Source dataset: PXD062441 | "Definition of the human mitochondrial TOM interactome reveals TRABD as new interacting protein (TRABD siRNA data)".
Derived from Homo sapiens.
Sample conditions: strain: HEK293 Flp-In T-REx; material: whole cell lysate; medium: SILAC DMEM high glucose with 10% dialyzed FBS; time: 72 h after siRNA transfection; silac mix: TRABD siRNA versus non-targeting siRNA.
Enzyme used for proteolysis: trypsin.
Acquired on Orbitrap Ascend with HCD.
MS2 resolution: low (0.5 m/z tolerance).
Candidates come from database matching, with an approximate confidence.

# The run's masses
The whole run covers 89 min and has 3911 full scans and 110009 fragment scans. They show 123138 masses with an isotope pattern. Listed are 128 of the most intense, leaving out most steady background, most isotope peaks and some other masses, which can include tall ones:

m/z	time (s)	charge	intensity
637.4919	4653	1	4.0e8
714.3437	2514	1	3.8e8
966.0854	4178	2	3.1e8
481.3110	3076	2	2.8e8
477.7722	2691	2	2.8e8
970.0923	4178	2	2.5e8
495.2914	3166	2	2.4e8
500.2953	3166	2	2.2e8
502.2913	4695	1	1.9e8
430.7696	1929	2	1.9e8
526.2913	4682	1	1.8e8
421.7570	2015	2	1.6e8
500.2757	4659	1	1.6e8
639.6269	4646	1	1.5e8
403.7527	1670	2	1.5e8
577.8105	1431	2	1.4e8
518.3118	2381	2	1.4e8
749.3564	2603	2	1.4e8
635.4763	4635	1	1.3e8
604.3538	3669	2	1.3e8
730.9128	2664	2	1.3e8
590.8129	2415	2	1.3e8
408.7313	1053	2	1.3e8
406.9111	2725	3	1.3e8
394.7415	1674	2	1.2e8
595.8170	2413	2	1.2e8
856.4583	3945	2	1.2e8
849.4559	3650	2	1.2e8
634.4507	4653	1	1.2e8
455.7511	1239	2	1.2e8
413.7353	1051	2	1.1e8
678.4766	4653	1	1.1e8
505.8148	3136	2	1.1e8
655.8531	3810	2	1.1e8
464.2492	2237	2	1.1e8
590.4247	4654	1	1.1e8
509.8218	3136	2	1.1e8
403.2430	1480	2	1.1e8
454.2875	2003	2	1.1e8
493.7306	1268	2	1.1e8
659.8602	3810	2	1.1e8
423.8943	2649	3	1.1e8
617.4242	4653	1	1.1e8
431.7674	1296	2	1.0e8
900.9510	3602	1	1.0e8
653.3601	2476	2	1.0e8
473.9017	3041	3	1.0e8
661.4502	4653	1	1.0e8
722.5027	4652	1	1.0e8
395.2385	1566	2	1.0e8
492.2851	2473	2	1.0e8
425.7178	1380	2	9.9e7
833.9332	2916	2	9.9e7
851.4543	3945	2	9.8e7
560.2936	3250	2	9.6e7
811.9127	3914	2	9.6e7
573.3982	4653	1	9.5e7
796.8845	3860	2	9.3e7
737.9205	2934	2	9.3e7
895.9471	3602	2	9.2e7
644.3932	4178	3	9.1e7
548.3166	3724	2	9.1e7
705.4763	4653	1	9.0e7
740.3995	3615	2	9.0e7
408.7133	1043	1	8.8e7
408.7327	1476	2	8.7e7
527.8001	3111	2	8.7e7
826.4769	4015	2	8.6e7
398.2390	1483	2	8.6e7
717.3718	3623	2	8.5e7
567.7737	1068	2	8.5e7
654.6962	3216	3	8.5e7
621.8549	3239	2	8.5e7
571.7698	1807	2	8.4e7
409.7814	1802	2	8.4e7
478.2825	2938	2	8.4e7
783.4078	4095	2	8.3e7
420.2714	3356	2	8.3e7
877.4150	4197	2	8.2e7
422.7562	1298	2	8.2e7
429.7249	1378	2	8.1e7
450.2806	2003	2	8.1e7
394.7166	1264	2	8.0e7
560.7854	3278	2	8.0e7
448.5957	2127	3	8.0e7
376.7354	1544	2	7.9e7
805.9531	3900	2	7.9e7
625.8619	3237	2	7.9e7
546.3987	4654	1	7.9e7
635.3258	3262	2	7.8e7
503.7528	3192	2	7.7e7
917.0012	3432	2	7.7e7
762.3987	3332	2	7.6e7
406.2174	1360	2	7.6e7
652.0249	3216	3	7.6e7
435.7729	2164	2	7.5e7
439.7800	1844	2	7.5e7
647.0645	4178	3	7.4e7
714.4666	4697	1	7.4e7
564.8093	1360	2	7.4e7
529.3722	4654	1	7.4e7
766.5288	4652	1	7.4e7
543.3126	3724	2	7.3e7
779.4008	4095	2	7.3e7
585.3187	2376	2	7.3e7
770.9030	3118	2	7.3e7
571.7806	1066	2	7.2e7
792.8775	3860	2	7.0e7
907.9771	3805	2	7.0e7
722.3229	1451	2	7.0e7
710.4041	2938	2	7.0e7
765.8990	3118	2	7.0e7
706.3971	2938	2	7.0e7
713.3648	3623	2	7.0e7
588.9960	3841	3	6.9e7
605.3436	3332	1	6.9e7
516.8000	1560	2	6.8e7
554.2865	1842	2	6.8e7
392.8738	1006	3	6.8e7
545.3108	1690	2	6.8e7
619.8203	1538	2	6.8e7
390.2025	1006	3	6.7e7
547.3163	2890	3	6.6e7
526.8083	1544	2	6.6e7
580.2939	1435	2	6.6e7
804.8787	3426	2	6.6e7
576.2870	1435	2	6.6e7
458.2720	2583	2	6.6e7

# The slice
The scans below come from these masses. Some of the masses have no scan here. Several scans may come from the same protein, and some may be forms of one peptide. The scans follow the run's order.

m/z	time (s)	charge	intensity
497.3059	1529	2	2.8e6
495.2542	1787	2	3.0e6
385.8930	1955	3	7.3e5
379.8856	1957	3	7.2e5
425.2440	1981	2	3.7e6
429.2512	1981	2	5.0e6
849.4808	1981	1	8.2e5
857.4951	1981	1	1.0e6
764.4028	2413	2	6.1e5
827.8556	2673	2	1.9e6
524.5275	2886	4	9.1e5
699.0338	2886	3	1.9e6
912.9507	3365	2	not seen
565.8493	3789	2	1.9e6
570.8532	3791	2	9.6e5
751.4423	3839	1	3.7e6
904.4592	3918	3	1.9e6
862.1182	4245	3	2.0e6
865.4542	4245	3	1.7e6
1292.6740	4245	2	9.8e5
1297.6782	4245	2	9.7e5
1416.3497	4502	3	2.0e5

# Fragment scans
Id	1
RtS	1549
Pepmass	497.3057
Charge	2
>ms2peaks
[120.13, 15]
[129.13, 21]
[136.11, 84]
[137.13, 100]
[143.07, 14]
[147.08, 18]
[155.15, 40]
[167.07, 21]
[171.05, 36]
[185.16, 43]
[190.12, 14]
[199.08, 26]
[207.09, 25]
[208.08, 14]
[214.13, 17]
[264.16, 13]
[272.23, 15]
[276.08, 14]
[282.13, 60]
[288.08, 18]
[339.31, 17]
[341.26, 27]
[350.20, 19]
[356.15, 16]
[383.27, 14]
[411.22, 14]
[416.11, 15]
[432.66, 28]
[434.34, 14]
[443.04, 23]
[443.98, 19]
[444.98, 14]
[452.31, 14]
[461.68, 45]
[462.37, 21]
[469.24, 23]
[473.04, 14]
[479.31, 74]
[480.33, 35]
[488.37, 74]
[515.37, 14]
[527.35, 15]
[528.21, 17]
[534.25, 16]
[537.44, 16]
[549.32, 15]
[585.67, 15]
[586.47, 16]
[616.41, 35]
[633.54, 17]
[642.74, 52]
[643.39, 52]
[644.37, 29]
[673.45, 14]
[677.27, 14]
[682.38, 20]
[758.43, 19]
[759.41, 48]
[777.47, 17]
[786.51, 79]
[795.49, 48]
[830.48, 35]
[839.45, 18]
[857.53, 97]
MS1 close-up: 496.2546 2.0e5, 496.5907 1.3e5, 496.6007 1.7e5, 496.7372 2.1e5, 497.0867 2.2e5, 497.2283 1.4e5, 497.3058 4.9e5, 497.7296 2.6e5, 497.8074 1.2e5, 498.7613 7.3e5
Assigned peaks:
m/z 155.15: y1
m/z 341.26: y3
m/z 469.24: y4
m/z 616.41: y5
m/z 786.51: y7
m/z 857.53: y8
m/z 839.45: b8
m/z 137.13: y1-H2O
m/z 452.31: y4-NH3
m/z 488.37: parent-H2O^2
m/z 120.13: immonium F
Assignment: K[Label:13C(6)15N(2)]AGIFQSVK[Label:13C(6)15N(2)] [0.99]
From: Cytochrome c oxidase subunit 6C (COX6C, P09669)

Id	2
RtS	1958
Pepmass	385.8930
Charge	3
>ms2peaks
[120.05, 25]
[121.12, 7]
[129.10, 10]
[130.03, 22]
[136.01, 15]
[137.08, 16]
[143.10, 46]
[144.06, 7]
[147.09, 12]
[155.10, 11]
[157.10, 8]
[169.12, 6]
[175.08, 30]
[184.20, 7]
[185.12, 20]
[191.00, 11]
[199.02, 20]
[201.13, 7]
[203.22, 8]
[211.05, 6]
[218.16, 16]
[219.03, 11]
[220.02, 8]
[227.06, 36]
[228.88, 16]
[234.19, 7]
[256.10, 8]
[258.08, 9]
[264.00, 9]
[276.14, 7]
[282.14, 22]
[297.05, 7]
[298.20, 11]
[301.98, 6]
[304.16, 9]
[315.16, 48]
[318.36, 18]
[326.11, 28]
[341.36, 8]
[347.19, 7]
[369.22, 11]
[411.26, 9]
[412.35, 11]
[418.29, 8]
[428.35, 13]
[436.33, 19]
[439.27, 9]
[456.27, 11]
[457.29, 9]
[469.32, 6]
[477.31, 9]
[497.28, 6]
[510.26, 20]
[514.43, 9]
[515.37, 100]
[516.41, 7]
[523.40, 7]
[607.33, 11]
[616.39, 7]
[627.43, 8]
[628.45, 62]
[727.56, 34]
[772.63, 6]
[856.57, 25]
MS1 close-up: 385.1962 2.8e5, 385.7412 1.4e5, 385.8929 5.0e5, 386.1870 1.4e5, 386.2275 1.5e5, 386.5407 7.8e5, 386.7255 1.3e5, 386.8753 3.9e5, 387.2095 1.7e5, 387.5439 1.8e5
Assigned peaks:
m/z 185.12: y1
m/z 418.29: y3
m/z 515.37: y4
m/z 628.45: y5
m/z 315.16: y5^2
m/z 727.56: y6
m/z 856.57: y7
m/z 203.22: b2
m/z 497.28: y4-H2O
m/z 411.26: b4-H2O
m/z 510.26: b5-H2O
m/z 175.08: a2
m/z 282.14: y2 or b3-H2O
m/z 477.31: y8^2 or b9-H2O^2
m/z 516.41: y4 isotope
Assignment: MAPEVLPK[Label:13C(6)15N(2)]PR[Label:13C(6)15N(4)] [0.99]
From: Cytochrome c oxidase subunit 6C (COX6C, P09669)

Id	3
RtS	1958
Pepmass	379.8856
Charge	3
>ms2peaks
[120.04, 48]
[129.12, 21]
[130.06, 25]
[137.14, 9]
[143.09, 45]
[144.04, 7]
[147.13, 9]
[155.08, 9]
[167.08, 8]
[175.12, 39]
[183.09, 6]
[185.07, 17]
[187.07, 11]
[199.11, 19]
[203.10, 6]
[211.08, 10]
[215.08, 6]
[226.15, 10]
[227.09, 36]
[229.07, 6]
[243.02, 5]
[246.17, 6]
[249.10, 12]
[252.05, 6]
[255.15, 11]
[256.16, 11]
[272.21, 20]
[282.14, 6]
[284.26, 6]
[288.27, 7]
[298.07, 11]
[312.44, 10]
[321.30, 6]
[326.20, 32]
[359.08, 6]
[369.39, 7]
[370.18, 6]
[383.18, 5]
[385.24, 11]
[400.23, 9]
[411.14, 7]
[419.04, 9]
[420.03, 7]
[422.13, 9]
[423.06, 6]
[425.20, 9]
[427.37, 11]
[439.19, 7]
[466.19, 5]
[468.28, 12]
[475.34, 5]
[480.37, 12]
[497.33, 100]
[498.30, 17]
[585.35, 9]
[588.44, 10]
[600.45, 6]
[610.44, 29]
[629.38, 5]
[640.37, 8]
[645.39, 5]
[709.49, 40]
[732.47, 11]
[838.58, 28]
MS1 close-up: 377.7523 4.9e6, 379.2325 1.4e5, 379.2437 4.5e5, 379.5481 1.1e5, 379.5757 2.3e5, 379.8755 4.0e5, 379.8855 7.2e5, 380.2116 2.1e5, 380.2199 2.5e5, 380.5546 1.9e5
Against scan 2, this peptide measures about 18.02 Da lighter. The peaks in common include scan 2's b2. Shifted by that mass: that scan's y3 to 400.23, y4 to 497.33, y5 to 610.44, y6 to 709.49, y7 to 838.58.
Assigned peaks:
m/z 175.12: y1
m/z 272.21: y2
m/z 400.23: y3
m/z 497.33: y4
m/z 610.44: y5
m/z 709.49: y6
m/z 838.58: y7
m/z 468.28: y8^2
m/z 203.10: b2
m/z 321.30: b6^2
m/z 255.15: y2-NH3
m/z 185.07: b2-H2O
m/z 282.14: b3-H2O
m/z 498.30: y4 isotope
Assignment: MAPEVLPKPR [0.99]
From: Cytochrome c oxidase subunit 6C (COX6C, P09669)

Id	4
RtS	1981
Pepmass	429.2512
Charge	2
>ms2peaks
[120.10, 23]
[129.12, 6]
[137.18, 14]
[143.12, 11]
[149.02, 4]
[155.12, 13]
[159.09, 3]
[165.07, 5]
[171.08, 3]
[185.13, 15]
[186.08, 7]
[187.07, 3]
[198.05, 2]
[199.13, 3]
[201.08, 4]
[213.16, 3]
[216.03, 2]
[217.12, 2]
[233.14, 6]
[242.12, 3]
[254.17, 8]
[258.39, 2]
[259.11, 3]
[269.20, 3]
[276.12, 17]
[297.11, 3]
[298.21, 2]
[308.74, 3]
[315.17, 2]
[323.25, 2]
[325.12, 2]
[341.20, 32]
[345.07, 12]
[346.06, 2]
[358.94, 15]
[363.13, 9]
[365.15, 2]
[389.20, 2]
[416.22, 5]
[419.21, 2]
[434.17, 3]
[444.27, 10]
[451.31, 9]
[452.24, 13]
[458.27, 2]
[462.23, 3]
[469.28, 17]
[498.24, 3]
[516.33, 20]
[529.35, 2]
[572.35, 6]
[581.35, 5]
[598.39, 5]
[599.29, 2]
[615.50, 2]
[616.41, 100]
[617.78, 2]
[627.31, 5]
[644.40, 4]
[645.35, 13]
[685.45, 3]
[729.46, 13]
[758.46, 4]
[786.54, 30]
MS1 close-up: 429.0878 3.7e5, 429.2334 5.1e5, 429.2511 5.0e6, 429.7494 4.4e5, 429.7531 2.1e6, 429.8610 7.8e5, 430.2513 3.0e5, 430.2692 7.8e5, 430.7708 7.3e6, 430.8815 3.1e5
Compared with scan 1, the neutral mass is about 136.11 Da lighter. Recurring here: that scan's y1, y3, y4, y5 and y7.
Assigned peaks:
m/z 155.12: y1
m/z 254.17: y2
m/z 341.20: y3
m/z 469.28: y4
m/z 616.41: y5
m/z 308.74: y5^2
m/z 729.46: y6
m/z 786.54: y7
m/z 129.12: b2
m/z 242.12: b3
m/z 389.20: b4
m/z 137.18: y1-H2O
m/z 323.25: y3-H2O
m/z 451.31: y4-H2O
m/z 452.24: y4-NH3
m/z 598.39: y5-H2O
m/z 685.45: b7-H2O
m/z 120.10: immonium F
Assignment: AGIFQSVK[Label:13C(6)15N(2)] [0.99]
From: Cytochrome c oxidase subunit 6C (COX6C, P09669)

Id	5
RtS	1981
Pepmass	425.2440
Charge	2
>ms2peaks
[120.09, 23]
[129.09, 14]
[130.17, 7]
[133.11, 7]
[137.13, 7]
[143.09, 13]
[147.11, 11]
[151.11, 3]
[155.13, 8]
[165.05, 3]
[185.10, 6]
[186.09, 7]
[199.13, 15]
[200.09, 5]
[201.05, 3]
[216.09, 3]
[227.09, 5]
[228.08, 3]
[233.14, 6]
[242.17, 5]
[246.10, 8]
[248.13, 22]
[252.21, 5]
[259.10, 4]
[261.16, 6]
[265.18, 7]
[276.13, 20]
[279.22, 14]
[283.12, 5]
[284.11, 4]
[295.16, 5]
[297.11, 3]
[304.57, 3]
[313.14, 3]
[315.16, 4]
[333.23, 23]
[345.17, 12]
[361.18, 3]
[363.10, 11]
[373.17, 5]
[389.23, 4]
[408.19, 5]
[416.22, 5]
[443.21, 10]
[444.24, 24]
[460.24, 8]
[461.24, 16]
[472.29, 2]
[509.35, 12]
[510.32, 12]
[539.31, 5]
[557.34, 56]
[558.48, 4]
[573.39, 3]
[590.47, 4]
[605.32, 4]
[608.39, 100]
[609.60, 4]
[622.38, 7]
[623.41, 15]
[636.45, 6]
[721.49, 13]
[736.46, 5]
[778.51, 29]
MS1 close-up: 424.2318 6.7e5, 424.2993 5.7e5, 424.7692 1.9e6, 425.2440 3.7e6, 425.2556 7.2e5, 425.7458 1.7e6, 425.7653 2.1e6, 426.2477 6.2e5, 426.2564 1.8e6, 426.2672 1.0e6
Compared with scan 4, the neutral mass is about 8.01 Da lighter. Recurring here: that scan's b2, b3 and b4. Shifted by that mass: scan 4's y1 to 147.11, y3 to 333.23, y4 to 461.24, y5 to 608.39, y6 to 721.49.
Assigned peaks:
m/z 147.11: y1
m/z 333.23: y3
m/z 461.24: y4
m/z 608.39: y5
m/z 721.49: y6
m/z 778.51: y7
m/z 129.09: b2
m/z 242.17: b3
m/z 389.23: b4
m/z 443.21: y4-H2O
m/z 444.24: y4-NH3
m/z 120.09: immonium F
Assignment: AGIFQSVK [0.99]
From: Cytochrome c oxidase subunit 6C (COX6C, P09669)

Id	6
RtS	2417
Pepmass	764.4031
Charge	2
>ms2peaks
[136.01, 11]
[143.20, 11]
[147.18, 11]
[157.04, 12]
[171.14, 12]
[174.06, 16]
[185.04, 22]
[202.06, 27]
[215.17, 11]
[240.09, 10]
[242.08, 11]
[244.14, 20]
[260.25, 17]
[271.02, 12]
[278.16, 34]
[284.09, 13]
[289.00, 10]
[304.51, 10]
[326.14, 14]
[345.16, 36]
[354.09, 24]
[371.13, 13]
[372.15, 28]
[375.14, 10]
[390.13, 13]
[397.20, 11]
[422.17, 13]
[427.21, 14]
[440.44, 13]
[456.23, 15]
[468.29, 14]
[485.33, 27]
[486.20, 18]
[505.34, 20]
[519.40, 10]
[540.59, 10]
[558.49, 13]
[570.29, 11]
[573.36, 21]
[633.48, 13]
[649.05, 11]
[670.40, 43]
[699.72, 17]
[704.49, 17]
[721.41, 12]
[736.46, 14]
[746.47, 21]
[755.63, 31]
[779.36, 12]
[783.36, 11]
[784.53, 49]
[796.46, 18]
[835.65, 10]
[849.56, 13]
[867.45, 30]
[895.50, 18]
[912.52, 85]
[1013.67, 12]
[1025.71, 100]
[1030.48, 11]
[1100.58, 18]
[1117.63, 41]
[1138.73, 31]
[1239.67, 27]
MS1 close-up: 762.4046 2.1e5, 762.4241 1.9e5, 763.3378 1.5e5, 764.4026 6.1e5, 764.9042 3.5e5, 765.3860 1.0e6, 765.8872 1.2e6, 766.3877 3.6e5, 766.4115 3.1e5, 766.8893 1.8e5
Assigned peaks:
m/z 147.18: y1
m/z 244.14: y2
m/z 345.16: y3
m/z 573.36: y5
m/z 670.40: y6
m/z 784.53: y7
m/z 912.52: y8
m/z 1025.71: y9
m/z 1138.73: y10
m/z 1239.67: y11
m/z 202.06: b2
m/z 289.00: b3
m/z 390.13: b4
m/z 456.23: y4-H2O
m/z 895.50: y8-NH3
m/z 185.04: b2-NH3
m/z 271.02: b3-H2O
m/z 372.15: b4-H2O
m/z 485.33: b5-H2O
m/z 174.06: a2
m/z 755.63: parent-H2O^2
Assignment: NSSTIIQNPVETPK [0.99]
From: Coilin (COIL, P38432)

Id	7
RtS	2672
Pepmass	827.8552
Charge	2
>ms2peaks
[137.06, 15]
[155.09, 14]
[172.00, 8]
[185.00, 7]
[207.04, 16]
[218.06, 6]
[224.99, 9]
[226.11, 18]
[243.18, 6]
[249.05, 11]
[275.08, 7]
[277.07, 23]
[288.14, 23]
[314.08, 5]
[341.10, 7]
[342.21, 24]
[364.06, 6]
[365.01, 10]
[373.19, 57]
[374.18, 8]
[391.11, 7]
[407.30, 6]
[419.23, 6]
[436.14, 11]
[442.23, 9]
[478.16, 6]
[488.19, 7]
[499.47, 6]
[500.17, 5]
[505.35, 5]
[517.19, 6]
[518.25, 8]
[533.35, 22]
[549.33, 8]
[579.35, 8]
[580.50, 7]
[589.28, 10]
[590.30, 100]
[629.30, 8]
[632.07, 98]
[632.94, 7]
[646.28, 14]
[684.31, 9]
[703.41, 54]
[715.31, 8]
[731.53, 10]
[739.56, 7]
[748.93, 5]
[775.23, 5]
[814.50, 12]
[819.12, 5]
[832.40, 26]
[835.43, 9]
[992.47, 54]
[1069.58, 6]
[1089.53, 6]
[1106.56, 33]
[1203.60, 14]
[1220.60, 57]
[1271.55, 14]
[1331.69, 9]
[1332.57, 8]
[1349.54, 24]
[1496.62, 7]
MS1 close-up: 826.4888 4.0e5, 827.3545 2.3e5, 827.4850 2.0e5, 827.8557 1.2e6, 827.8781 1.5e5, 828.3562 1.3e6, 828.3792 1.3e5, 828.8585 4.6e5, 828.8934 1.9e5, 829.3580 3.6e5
Assigned peaks:
m/z 155.09: y1
m/z 226.11: y2
m/z 373.19: y3
m/z 533.35: y4
m/z 590.30: y5
m/z 703.41: y6
m/z 832.40: y7
m/z 992.47: y8
m/z 1106.56: y9
m/z 1220.60: y10
m/z 1349.54: y11
m/z 1496.62: y12
m/z 748.93: y12^2
m/z 549.33: b5
m/z 137.06: y1-H2O
m/z 814.50: y7-H2O
m/z 1089.53: y9-NH3
m/z 1203.60: y10-NH3
m/z 1331.69: y11-H2O
m/z 288.14: b3-H2O
m/z 646.28: b6-NH3
m/z 407.30: a4
m/z 374.18: y3 isotope
Assignment: ASFENNC[Carbamidomethyl]EIGC[Carbamidomethyl]FAK[Label:13C(6)15N(2)] [0.99]
From: Eukaryotic translation initiation factor 6 (EIF6, P56537)

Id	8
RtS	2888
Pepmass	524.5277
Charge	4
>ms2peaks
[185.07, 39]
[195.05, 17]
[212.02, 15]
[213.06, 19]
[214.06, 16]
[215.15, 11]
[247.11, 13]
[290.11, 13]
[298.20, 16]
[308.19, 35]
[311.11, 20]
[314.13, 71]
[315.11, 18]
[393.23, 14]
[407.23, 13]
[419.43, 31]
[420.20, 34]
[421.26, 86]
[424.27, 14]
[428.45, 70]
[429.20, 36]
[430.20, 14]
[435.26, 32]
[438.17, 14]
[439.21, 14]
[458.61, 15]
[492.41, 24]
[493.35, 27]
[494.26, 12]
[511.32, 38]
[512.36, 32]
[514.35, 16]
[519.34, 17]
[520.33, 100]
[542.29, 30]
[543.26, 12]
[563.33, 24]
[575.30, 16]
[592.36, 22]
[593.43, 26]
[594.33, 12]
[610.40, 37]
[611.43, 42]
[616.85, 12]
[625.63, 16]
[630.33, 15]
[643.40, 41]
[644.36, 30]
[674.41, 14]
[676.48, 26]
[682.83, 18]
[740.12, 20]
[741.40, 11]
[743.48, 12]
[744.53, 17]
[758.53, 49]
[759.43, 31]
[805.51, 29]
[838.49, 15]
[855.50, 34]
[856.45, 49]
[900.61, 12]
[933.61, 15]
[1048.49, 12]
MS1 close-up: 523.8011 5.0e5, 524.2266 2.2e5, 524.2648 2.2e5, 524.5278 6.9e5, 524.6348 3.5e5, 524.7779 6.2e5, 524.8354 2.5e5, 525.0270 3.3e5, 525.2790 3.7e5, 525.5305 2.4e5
Assigned peaks:
m/z 185.07: y1
m/z 298.20: y2
m/z 435.26: y3
m/z 563.33: y4
m/z 676.48: y5
m/z 805.51: y6
m/z 933.61: y7
m/z 1048.49: y8
m/z 575.30: y9^2
m/z 682.83: y11^2
m/z 740.12: y12^2
m/z 195.05: b2
m/z 308.19: b3
m/z 421.26: b4
m/z 393.23: a4
Assignment: HGLLVPNNTTDQELQHIR[Label:13C(6)15N(4)] [0.99]
From: Eukaryotic translation initiation factor 6 (EIF6, P56537)

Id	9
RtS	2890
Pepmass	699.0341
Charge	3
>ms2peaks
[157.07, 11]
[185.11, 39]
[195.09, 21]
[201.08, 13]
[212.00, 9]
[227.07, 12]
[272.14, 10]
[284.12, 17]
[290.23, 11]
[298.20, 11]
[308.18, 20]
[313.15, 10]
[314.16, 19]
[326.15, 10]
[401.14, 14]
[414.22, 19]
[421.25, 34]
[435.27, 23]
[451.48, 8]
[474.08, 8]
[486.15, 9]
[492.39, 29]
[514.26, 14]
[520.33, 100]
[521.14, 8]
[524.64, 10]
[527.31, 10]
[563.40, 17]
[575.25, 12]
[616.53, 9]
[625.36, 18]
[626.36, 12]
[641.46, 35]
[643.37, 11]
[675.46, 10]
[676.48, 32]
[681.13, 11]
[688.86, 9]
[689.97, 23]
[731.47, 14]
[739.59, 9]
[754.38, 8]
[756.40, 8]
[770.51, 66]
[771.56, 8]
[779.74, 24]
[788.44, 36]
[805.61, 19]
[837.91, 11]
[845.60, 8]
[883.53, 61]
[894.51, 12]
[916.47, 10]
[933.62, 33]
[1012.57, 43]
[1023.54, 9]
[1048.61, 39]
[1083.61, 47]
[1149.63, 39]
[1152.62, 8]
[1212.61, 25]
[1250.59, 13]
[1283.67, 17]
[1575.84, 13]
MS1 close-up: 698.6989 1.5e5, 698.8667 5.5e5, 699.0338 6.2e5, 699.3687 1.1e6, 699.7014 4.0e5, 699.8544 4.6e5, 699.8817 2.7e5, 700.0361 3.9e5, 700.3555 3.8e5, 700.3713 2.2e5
Same neutral mass as scan 8, at another charge and at about the same time. Recurring here: scan 8's y2, y3, y4, y5, y6, y7, y8 and y9^2.
Assigned peaks:
m/z 185.11: y1
m/z 298.20: y2
m/z 435.27: y3
m/z 563.40: y4
m/z 676.48: y5
m/z 805.61: y6
m/z 933.62: y7
m/z 1048.61: y8
m/z 1149.63: y9
m/z 575.25: y9^2
m/z 1250.59: y10
m/z 1575.84: y13
m/z 788.44: y13^2
m/z 837.91: y14^2
m/z 894.51: y15^2
m/z 195.09: b2
m/z 308.18: b3
m/z 421.25: b4
m/z 520.33: b5
m/z 731.47: b7
m/z 845.60: b8
m/z 474.08: b9^2
m/z 916.47: y7-NH3
m/z 290.23: b3-H2O
m/z 524.64: b10^2 or y8^2
m/z 521.14: b5 isotope
Assignment: HGLLVPNNTTDQELQHIR[Label:13C(6)15N(4)] [0.99]
From: Eukaryotic translation initiation factor 6 (EIF6, P56537)

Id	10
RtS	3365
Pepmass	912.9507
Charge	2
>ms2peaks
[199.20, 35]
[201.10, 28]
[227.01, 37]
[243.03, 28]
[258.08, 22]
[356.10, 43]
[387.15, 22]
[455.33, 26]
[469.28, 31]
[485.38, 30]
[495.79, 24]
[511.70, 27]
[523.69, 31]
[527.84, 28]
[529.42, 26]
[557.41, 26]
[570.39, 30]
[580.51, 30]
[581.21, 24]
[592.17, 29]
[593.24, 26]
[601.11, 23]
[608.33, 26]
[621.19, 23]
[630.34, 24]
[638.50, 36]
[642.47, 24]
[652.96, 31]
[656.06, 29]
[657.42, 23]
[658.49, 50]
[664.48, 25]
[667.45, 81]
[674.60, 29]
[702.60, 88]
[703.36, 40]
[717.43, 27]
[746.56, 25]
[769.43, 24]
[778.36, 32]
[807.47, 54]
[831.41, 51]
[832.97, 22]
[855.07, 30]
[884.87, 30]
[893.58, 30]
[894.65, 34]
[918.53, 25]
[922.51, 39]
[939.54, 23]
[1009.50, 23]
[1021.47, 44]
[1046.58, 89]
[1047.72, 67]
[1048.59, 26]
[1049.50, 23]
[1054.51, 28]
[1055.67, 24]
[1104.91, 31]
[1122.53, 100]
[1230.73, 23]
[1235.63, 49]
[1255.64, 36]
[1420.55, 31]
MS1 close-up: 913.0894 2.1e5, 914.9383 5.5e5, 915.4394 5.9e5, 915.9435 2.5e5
Assigned peaks:
m/z 831.41: y7
m/z 918.53: y8
m/z 1255.64: y11
m/z 227.01: b2
m/z 356.10: b3
m/z 469.28: b4
m/z 570.39: b5
m/z 657.42: b6
m/z 717.43: y6-NH3
m/z 199.20: a2
Assignment: LLELTSSYSPDVSDYK[Label:13C(6)15N(2)] [0.80] or something else [0.20]
From: Coilin (COIL, P38432), if the peptide is right

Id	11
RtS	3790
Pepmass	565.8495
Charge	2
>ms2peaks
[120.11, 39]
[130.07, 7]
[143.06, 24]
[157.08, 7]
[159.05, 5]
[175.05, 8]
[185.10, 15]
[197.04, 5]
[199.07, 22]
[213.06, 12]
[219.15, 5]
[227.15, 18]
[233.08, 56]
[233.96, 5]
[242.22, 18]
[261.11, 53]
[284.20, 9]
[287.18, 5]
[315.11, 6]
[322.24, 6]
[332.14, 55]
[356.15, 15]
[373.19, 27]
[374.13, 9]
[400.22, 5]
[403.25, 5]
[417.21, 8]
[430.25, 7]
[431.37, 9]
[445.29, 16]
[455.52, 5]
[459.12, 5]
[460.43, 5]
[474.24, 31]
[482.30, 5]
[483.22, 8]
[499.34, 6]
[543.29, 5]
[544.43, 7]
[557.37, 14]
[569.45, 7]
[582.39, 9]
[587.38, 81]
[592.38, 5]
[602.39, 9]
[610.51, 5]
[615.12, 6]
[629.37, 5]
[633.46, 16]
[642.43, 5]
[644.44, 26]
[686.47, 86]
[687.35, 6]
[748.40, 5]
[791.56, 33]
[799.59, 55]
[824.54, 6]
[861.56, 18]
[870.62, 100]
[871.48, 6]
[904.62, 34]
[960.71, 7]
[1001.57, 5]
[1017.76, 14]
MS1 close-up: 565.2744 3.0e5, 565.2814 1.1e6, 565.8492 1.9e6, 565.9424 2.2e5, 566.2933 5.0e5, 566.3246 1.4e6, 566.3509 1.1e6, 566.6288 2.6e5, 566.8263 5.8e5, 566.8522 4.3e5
Assigned peaks:
m/z 175.05: y1
m/z 373.19: y3
m/z 474.24: y4
m/z 587.38: y5
m/z 686.47: y6
m/z 799.59: y7
m/z 870.62: y8
m/z 1017.76: y9
m/z 261.11: b2
m/z 332.14: b3
m/z 445.29: b4
m/z 544.43: b5
m/z 157.08: y1-H2O
m/z 356.15: y3-NH3
m/z 569.45: y5-H2O
m/z 233.08: a2
m/z 417.21: a4
m/z 120.11: immonium F
m/z 374.13: y3 isotope
m/z 687.35: y6 isotope
m/z 871.48: y8 isotope
Assignment: LFALVLTPTR [0.99]
From: Probable ATP-dependent RNA helicase DDX47 (DDX47, Q9H0S4)

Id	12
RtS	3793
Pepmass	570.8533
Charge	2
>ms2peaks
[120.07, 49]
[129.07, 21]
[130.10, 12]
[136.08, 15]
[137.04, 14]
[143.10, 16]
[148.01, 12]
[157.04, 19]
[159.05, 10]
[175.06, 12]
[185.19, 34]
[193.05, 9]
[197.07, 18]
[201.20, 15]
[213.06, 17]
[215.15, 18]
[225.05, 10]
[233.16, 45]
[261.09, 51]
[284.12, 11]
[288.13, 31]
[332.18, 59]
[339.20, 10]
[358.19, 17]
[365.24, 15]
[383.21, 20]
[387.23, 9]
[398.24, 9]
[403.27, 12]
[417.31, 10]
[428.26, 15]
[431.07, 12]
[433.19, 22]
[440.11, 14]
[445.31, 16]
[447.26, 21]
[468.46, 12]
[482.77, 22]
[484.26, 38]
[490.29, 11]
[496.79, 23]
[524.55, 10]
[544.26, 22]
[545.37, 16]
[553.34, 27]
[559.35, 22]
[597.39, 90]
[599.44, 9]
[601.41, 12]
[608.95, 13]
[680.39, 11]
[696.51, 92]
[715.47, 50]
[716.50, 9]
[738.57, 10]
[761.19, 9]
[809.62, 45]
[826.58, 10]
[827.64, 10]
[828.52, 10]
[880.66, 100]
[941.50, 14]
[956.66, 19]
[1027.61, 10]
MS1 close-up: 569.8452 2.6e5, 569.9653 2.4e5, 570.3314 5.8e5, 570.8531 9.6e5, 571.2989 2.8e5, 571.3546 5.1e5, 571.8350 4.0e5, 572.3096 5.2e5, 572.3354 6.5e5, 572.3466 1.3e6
Relative to scan 11, this peptide measures about 10.01 Da heavier. Shared peaks include scan 11's b2, b3, b4 and b5. Moved by the same mass: that scan's y1 to 185.19, y3 to 383.21, y4 to 484.26, y5 to 597.39, y6 to 696.51.
Assigned peaks:
m/z 185.19: y1
m/z 383.21: y3
m/z 484.26: y4
m/z 597.39: y5
m/z 696.51: y6
m/z 809.62: y7
m/z 880.66: y8
m/z 1027.61: y9
m/z 261.09: b2
m/z 332.18: b3
m/z 445.31: b4
m/z 544.26: b5
m/z 956.66: b9
m/z 365.24: y3-H2O
m/z 233.16: a2
m/z 417.31: a4
m/z 120.07: immonium F
Assignment: LFALVLTPTR[Label:13C(6)15N(4)] [0.99]
From: Probable ATP-dependent RNA helicase DDX47 (DDX47, Q9H0S4)

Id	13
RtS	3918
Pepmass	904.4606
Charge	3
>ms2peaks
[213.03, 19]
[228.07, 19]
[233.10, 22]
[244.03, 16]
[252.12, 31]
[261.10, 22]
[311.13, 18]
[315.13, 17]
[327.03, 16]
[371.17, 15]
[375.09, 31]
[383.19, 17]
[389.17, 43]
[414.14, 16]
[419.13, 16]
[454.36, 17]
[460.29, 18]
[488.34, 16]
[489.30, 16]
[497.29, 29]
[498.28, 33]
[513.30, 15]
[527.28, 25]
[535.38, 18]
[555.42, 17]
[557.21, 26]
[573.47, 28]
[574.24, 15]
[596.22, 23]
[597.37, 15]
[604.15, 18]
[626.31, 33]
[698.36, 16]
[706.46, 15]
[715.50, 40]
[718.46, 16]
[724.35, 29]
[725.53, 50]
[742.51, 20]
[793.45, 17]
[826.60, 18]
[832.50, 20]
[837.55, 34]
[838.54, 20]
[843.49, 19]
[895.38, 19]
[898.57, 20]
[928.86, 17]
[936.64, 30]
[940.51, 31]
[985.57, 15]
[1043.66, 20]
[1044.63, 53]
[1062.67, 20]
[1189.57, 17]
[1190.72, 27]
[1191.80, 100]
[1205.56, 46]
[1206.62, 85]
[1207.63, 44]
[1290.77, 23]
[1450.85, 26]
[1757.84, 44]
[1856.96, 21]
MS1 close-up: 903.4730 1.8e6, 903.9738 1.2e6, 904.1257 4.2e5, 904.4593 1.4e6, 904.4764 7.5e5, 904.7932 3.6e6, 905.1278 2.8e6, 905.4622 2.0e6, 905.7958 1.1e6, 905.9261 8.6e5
Assigned peaks:
m/z 252.12: y2
m/z 389.17: y3
m/z 488.34: y4
m/z 715.50: y7
m/z 843.49: y8
m/z 1044.63: y10
m/z 1191.80: y11
m/z 1290.77: y12
m/z 1450.85: y13
m/z 1757.84: y16
m/z 1856.96: y17
m/z 928.86: y17^2
m/z 985.57: y18^2
m/z 742.51: b7
m/z 826.60: y8-NH3
m/z 213.03: b2-NH3
m/z 311.13: b3-H2O
m/z 383.19: b4-NH3
m/z 497.29: b5-H2O
m/z 498.28: b5-NH3
m/z 626.31: b6-NH3
m/z 724.35: b7-H2O
m/z 837.55: b8-H2O
m/z 936.64: b9-H2O
m/z 725.53: y13^2 or b7-NH3
m/z 898.57: parent-H2O^3
m/z 838.54: b8-H2O isotope
Assignment: QTVADQVLVGSYC[Carbamidomethyl]VFSNQGGLVHPK[Label:13C(6)15N(2)] [0.99]
From: Eukaryotic translation initiation factor 6 (EIF6, P56537)

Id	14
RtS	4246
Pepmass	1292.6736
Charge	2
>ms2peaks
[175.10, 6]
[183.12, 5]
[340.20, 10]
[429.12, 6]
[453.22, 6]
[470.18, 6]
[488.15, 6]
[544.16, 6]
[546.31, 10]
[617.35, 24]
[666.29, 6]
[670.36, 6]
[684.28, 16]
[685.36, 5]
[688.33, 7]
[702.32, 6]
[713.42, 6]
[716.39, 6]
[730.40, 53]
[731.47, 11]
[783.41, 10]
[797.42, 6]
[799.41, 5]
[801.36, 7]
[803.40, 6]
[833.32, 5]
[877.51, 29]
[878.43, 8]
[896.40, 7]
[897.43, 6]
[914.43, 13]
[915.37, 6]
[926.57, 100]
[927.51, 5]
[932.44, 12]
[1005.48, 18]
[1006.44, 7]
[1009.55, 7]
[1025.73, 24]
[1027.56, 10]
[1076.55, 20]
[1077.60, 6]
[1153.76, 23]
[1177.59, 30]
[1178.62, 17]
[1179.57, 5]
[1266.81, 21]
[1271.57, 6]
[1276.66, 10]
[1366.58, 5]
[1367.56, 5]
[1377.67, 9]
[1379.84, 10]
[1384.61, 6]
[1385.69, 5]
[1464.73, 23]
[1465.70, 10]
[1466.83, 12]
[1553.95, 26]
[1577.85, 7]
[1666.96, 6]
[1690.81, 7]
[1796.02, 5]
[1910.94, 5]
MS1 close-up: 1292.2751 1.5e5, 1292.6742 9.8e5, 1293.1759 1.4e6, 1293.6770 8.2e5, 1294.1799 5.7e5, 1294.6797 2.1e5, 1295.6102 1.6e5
Assigned peaks:
m/z 175.10: y1
m/z 617.35: y6
m/z 716.39: y7
m/z 926.57: y9
m/z 1025.73: y10
m/z 1153.76: y11
m/z 1266.81: y12
m/z 1379.84: y13
m/z 1466.83: y14
m/z 1553.95: y15
m/z 1666.96: y16
m/z 1796.02: y17
m/z 1177.59: a11
m/z 546.31: b5 or y5
m/z 927.51: y9 isotope
Assignment: TSIEDQDELSSLLQVPLVAGTVNR [0.99]
From: Eukaryotic translation initiation factor 6 (EIF6, P56537)

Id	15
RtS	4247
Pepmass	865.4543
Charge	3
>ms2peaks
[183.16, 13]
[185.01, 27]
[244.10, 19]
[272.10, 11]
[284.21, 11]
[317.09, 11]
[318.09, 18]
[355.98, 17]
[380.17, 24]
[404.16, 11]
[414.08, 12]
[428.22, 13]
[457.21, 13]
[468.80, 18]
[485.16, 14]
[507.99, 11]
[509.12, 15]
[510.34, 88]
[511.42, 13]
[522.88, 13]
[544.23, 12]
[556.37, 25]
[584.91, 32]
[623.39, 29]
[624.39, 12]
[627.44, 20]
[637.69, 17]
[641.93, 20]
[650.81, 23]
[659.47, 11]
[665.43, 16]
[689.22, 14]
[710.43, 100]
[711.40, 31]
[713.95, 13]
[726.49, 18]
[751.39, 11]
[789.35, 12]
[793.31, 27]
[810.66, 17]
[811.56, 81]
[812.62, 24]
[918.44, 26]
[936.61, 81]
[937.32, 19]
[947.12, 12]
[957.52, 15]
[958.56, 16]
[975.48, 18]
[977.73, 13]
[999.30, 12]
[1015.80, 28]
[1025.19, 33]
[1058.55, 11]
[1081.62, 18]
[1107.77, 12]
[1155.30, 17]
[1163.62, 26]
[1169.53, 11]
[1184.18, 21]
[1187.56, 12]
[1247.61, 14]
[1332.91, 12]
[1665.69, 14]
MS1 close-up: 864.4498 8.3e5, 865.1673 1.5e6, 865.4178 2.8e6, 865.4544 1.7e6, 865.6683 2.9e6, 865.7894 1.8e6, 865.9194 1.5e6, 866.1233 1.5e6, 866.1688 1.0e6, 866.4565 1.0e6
Against scan 14, the neutral mass is about 10.01 Da heavier. Moved by the same mass: that scan's y6 to 627.44, y7 to 726.49, y9 to 936.61, y11 to 1163.62.
Assigned peaks:
m/z 556.37: y5
m/z 627.44: y6
m/z 726.49: y7
m/z 936.61: y9
m/z 468.80: y9^2
m/z 1163.62: y11
m/z 1025.19: y19^2
m/z 1247.61: y23^2
m/z 789.35: b7
m/z 918.44: b8
m/z 284.21: b3-H2O
m/z 1187.56: b11-H2O
m/z 650.81: b12-H2O^2
Assignment: TSIEDQDELSSLLQVPLVAGTVNR[Label:13C(6)15N(4)] [0.90]
From: Eukaryotic translation initiation factor 6 (EIF6, P56537)

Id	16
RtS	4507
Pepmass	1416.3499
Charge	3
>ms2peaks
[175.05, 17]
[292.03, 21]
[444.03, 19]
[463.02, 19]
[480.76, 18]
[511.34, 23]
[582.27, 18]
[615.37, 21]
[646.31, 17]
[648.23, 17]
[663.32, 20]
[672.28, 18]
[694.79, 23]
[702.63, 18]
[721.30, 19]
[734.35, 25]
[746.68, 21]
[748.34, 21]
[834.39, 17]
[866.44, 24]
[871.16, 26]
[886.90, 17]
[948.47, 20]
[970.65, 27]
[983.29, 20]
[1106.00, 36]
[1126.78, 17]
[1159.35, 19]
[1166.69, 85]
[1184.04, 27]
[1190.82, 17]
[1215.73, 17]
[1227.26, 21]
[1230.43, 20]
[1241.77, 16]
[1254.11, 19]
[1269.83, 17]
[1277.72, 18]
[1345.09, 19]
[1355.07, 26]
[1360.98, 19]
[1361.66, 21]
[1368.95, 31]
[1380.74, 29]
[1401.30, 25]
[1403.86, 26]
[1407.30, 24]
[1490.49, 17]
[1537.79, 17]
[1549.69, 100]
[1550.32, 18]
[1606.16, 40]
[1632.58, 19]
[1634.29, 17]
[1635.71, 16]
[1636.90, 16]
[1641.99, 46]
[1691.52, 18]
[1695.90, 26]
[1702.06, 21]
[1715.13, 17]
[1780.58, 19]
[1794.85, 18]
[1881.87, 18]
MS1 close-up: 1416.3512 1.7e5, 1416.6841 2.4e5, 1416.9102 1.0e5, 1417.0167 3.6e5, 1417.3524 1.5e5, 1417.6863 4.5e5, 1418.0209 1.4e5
Assigned peaks:
m/z 175.05: y1
m/z 663.32: y6
m/z 734.35: y7
m/z 1166.69: y11
m/z 1380.74: y13
m/z 748.34: y14^2
m/z 1695.90: y16
m/z 1881.87: y18
m/z 1254.11: y23^2
m/z 1549.69: y29^2
m/z 1606.16: y30^2
m/z 1641.99: y31^2
m/z 1691.52: y32^2
m/z 1345.09: y37^3
m/z 866.44: b7
m/z 1184.04: b21^2
m/z 646.31: y6-NH3
m/z 948.47: b8-NH3
Assignment: LTNTYC[Carbamidomethyl]LVAIGGSENFYSVFEGELSDTIPVVHASIAGC[Carbamidomethyl]R [0.90]
From: Eukaryotic translation initiation factor 6 (EIF6, P56537)

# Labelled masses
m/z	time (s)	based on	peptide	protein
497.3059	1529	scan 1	K[Label:13C(6)15N(2)]AGIFQSVK[Label:13C(6)15N(2)]	COX6C
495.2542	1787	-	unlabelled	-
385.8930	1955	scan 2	MAPEVLPK[Label:13C(6)15N(2)]PR[Label:13C(6)15N(4)]	COX6C
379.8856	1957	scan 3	MAPEVLPKPR	COX6C
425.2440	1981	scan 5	AGIFQSVK	COX6C
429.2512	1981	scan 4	AGIFQSVK[Label:13C(6)15N(2)]	COX6C
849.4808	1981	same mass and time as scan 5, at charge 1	AGIFQSVK	COX6C
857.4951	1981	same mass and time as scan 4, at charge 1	AGIFQSVK[Label:13C(6)15N(2)]	COX6C
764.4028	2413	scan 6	NSSTIIQNPVETPK	COIL
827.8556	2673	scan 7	ASFENNC[Carbamidomethyl]EIGC[Carbamidomethyl]FAK[Label:13C(6)15N(2)]	EIF6
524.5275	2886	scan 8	HGLLVPNNTTDQELQHIR[Label:13C(6)15N(4)]	EIF6
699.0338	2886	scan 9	HGLLVPNNTTDQELQHIR[Label:13C(6)15N(4)]	EIF6
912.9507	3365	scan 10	LLELTSSYSPDVSDYK[Label:13C(6)15N(2)] (uncertain)	COIL, if the peptide is right
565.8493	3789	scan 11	LFALVLTPTR	DDX47
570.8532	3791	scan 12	LFALVLTPTR[Label:13C(6)15N(4)]	DDX47
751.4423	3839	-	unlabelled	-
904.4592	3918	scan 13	QTVADQVLVGSYC[Carbamidomethyl]VFSNQGGLVHPK[Label:13C(6)15N(2)]	EIF6
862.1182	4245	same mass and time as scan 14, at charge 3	TSIEDQDELSSLLQVPLVAGTVNR	EIF6
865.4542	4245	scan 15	TSIEDQDELSSLLQVPLVAGTVNR[Label:13C(6)15N(4)]	EIF6
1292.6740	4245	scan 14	TSIEDQDELSSLLQVPLVAGTVNR	EIF6
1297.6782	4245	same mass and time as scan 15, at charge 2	TSIEDQDELSSLLQVPLVAGTVNR[Label:13C(6)15N(4)]	EIF6
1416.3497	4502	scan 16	LTNTYC[Carbamidomethyl]LVAIGGSENFYSVFEGELSDTIPVVHASIAGC[Carbamidomethyl]R	EIF6

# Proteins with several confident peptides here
- Scans 1, 2, 3, 4 and 5: 3 peptides of Cytochrome c oxidase subunit 6C (COX6C, P09669). These scans cover residues 1-10 and 67-75 of its 75 residues.
- Scans 7, 8, 9, 13, 14, 15 and 16: 5 peptides of Eukaryotic translation initiation factor 6 (EIF6, P56537). These scans cover residues 5-57, 68-85 and 140-188 of its 245 residues.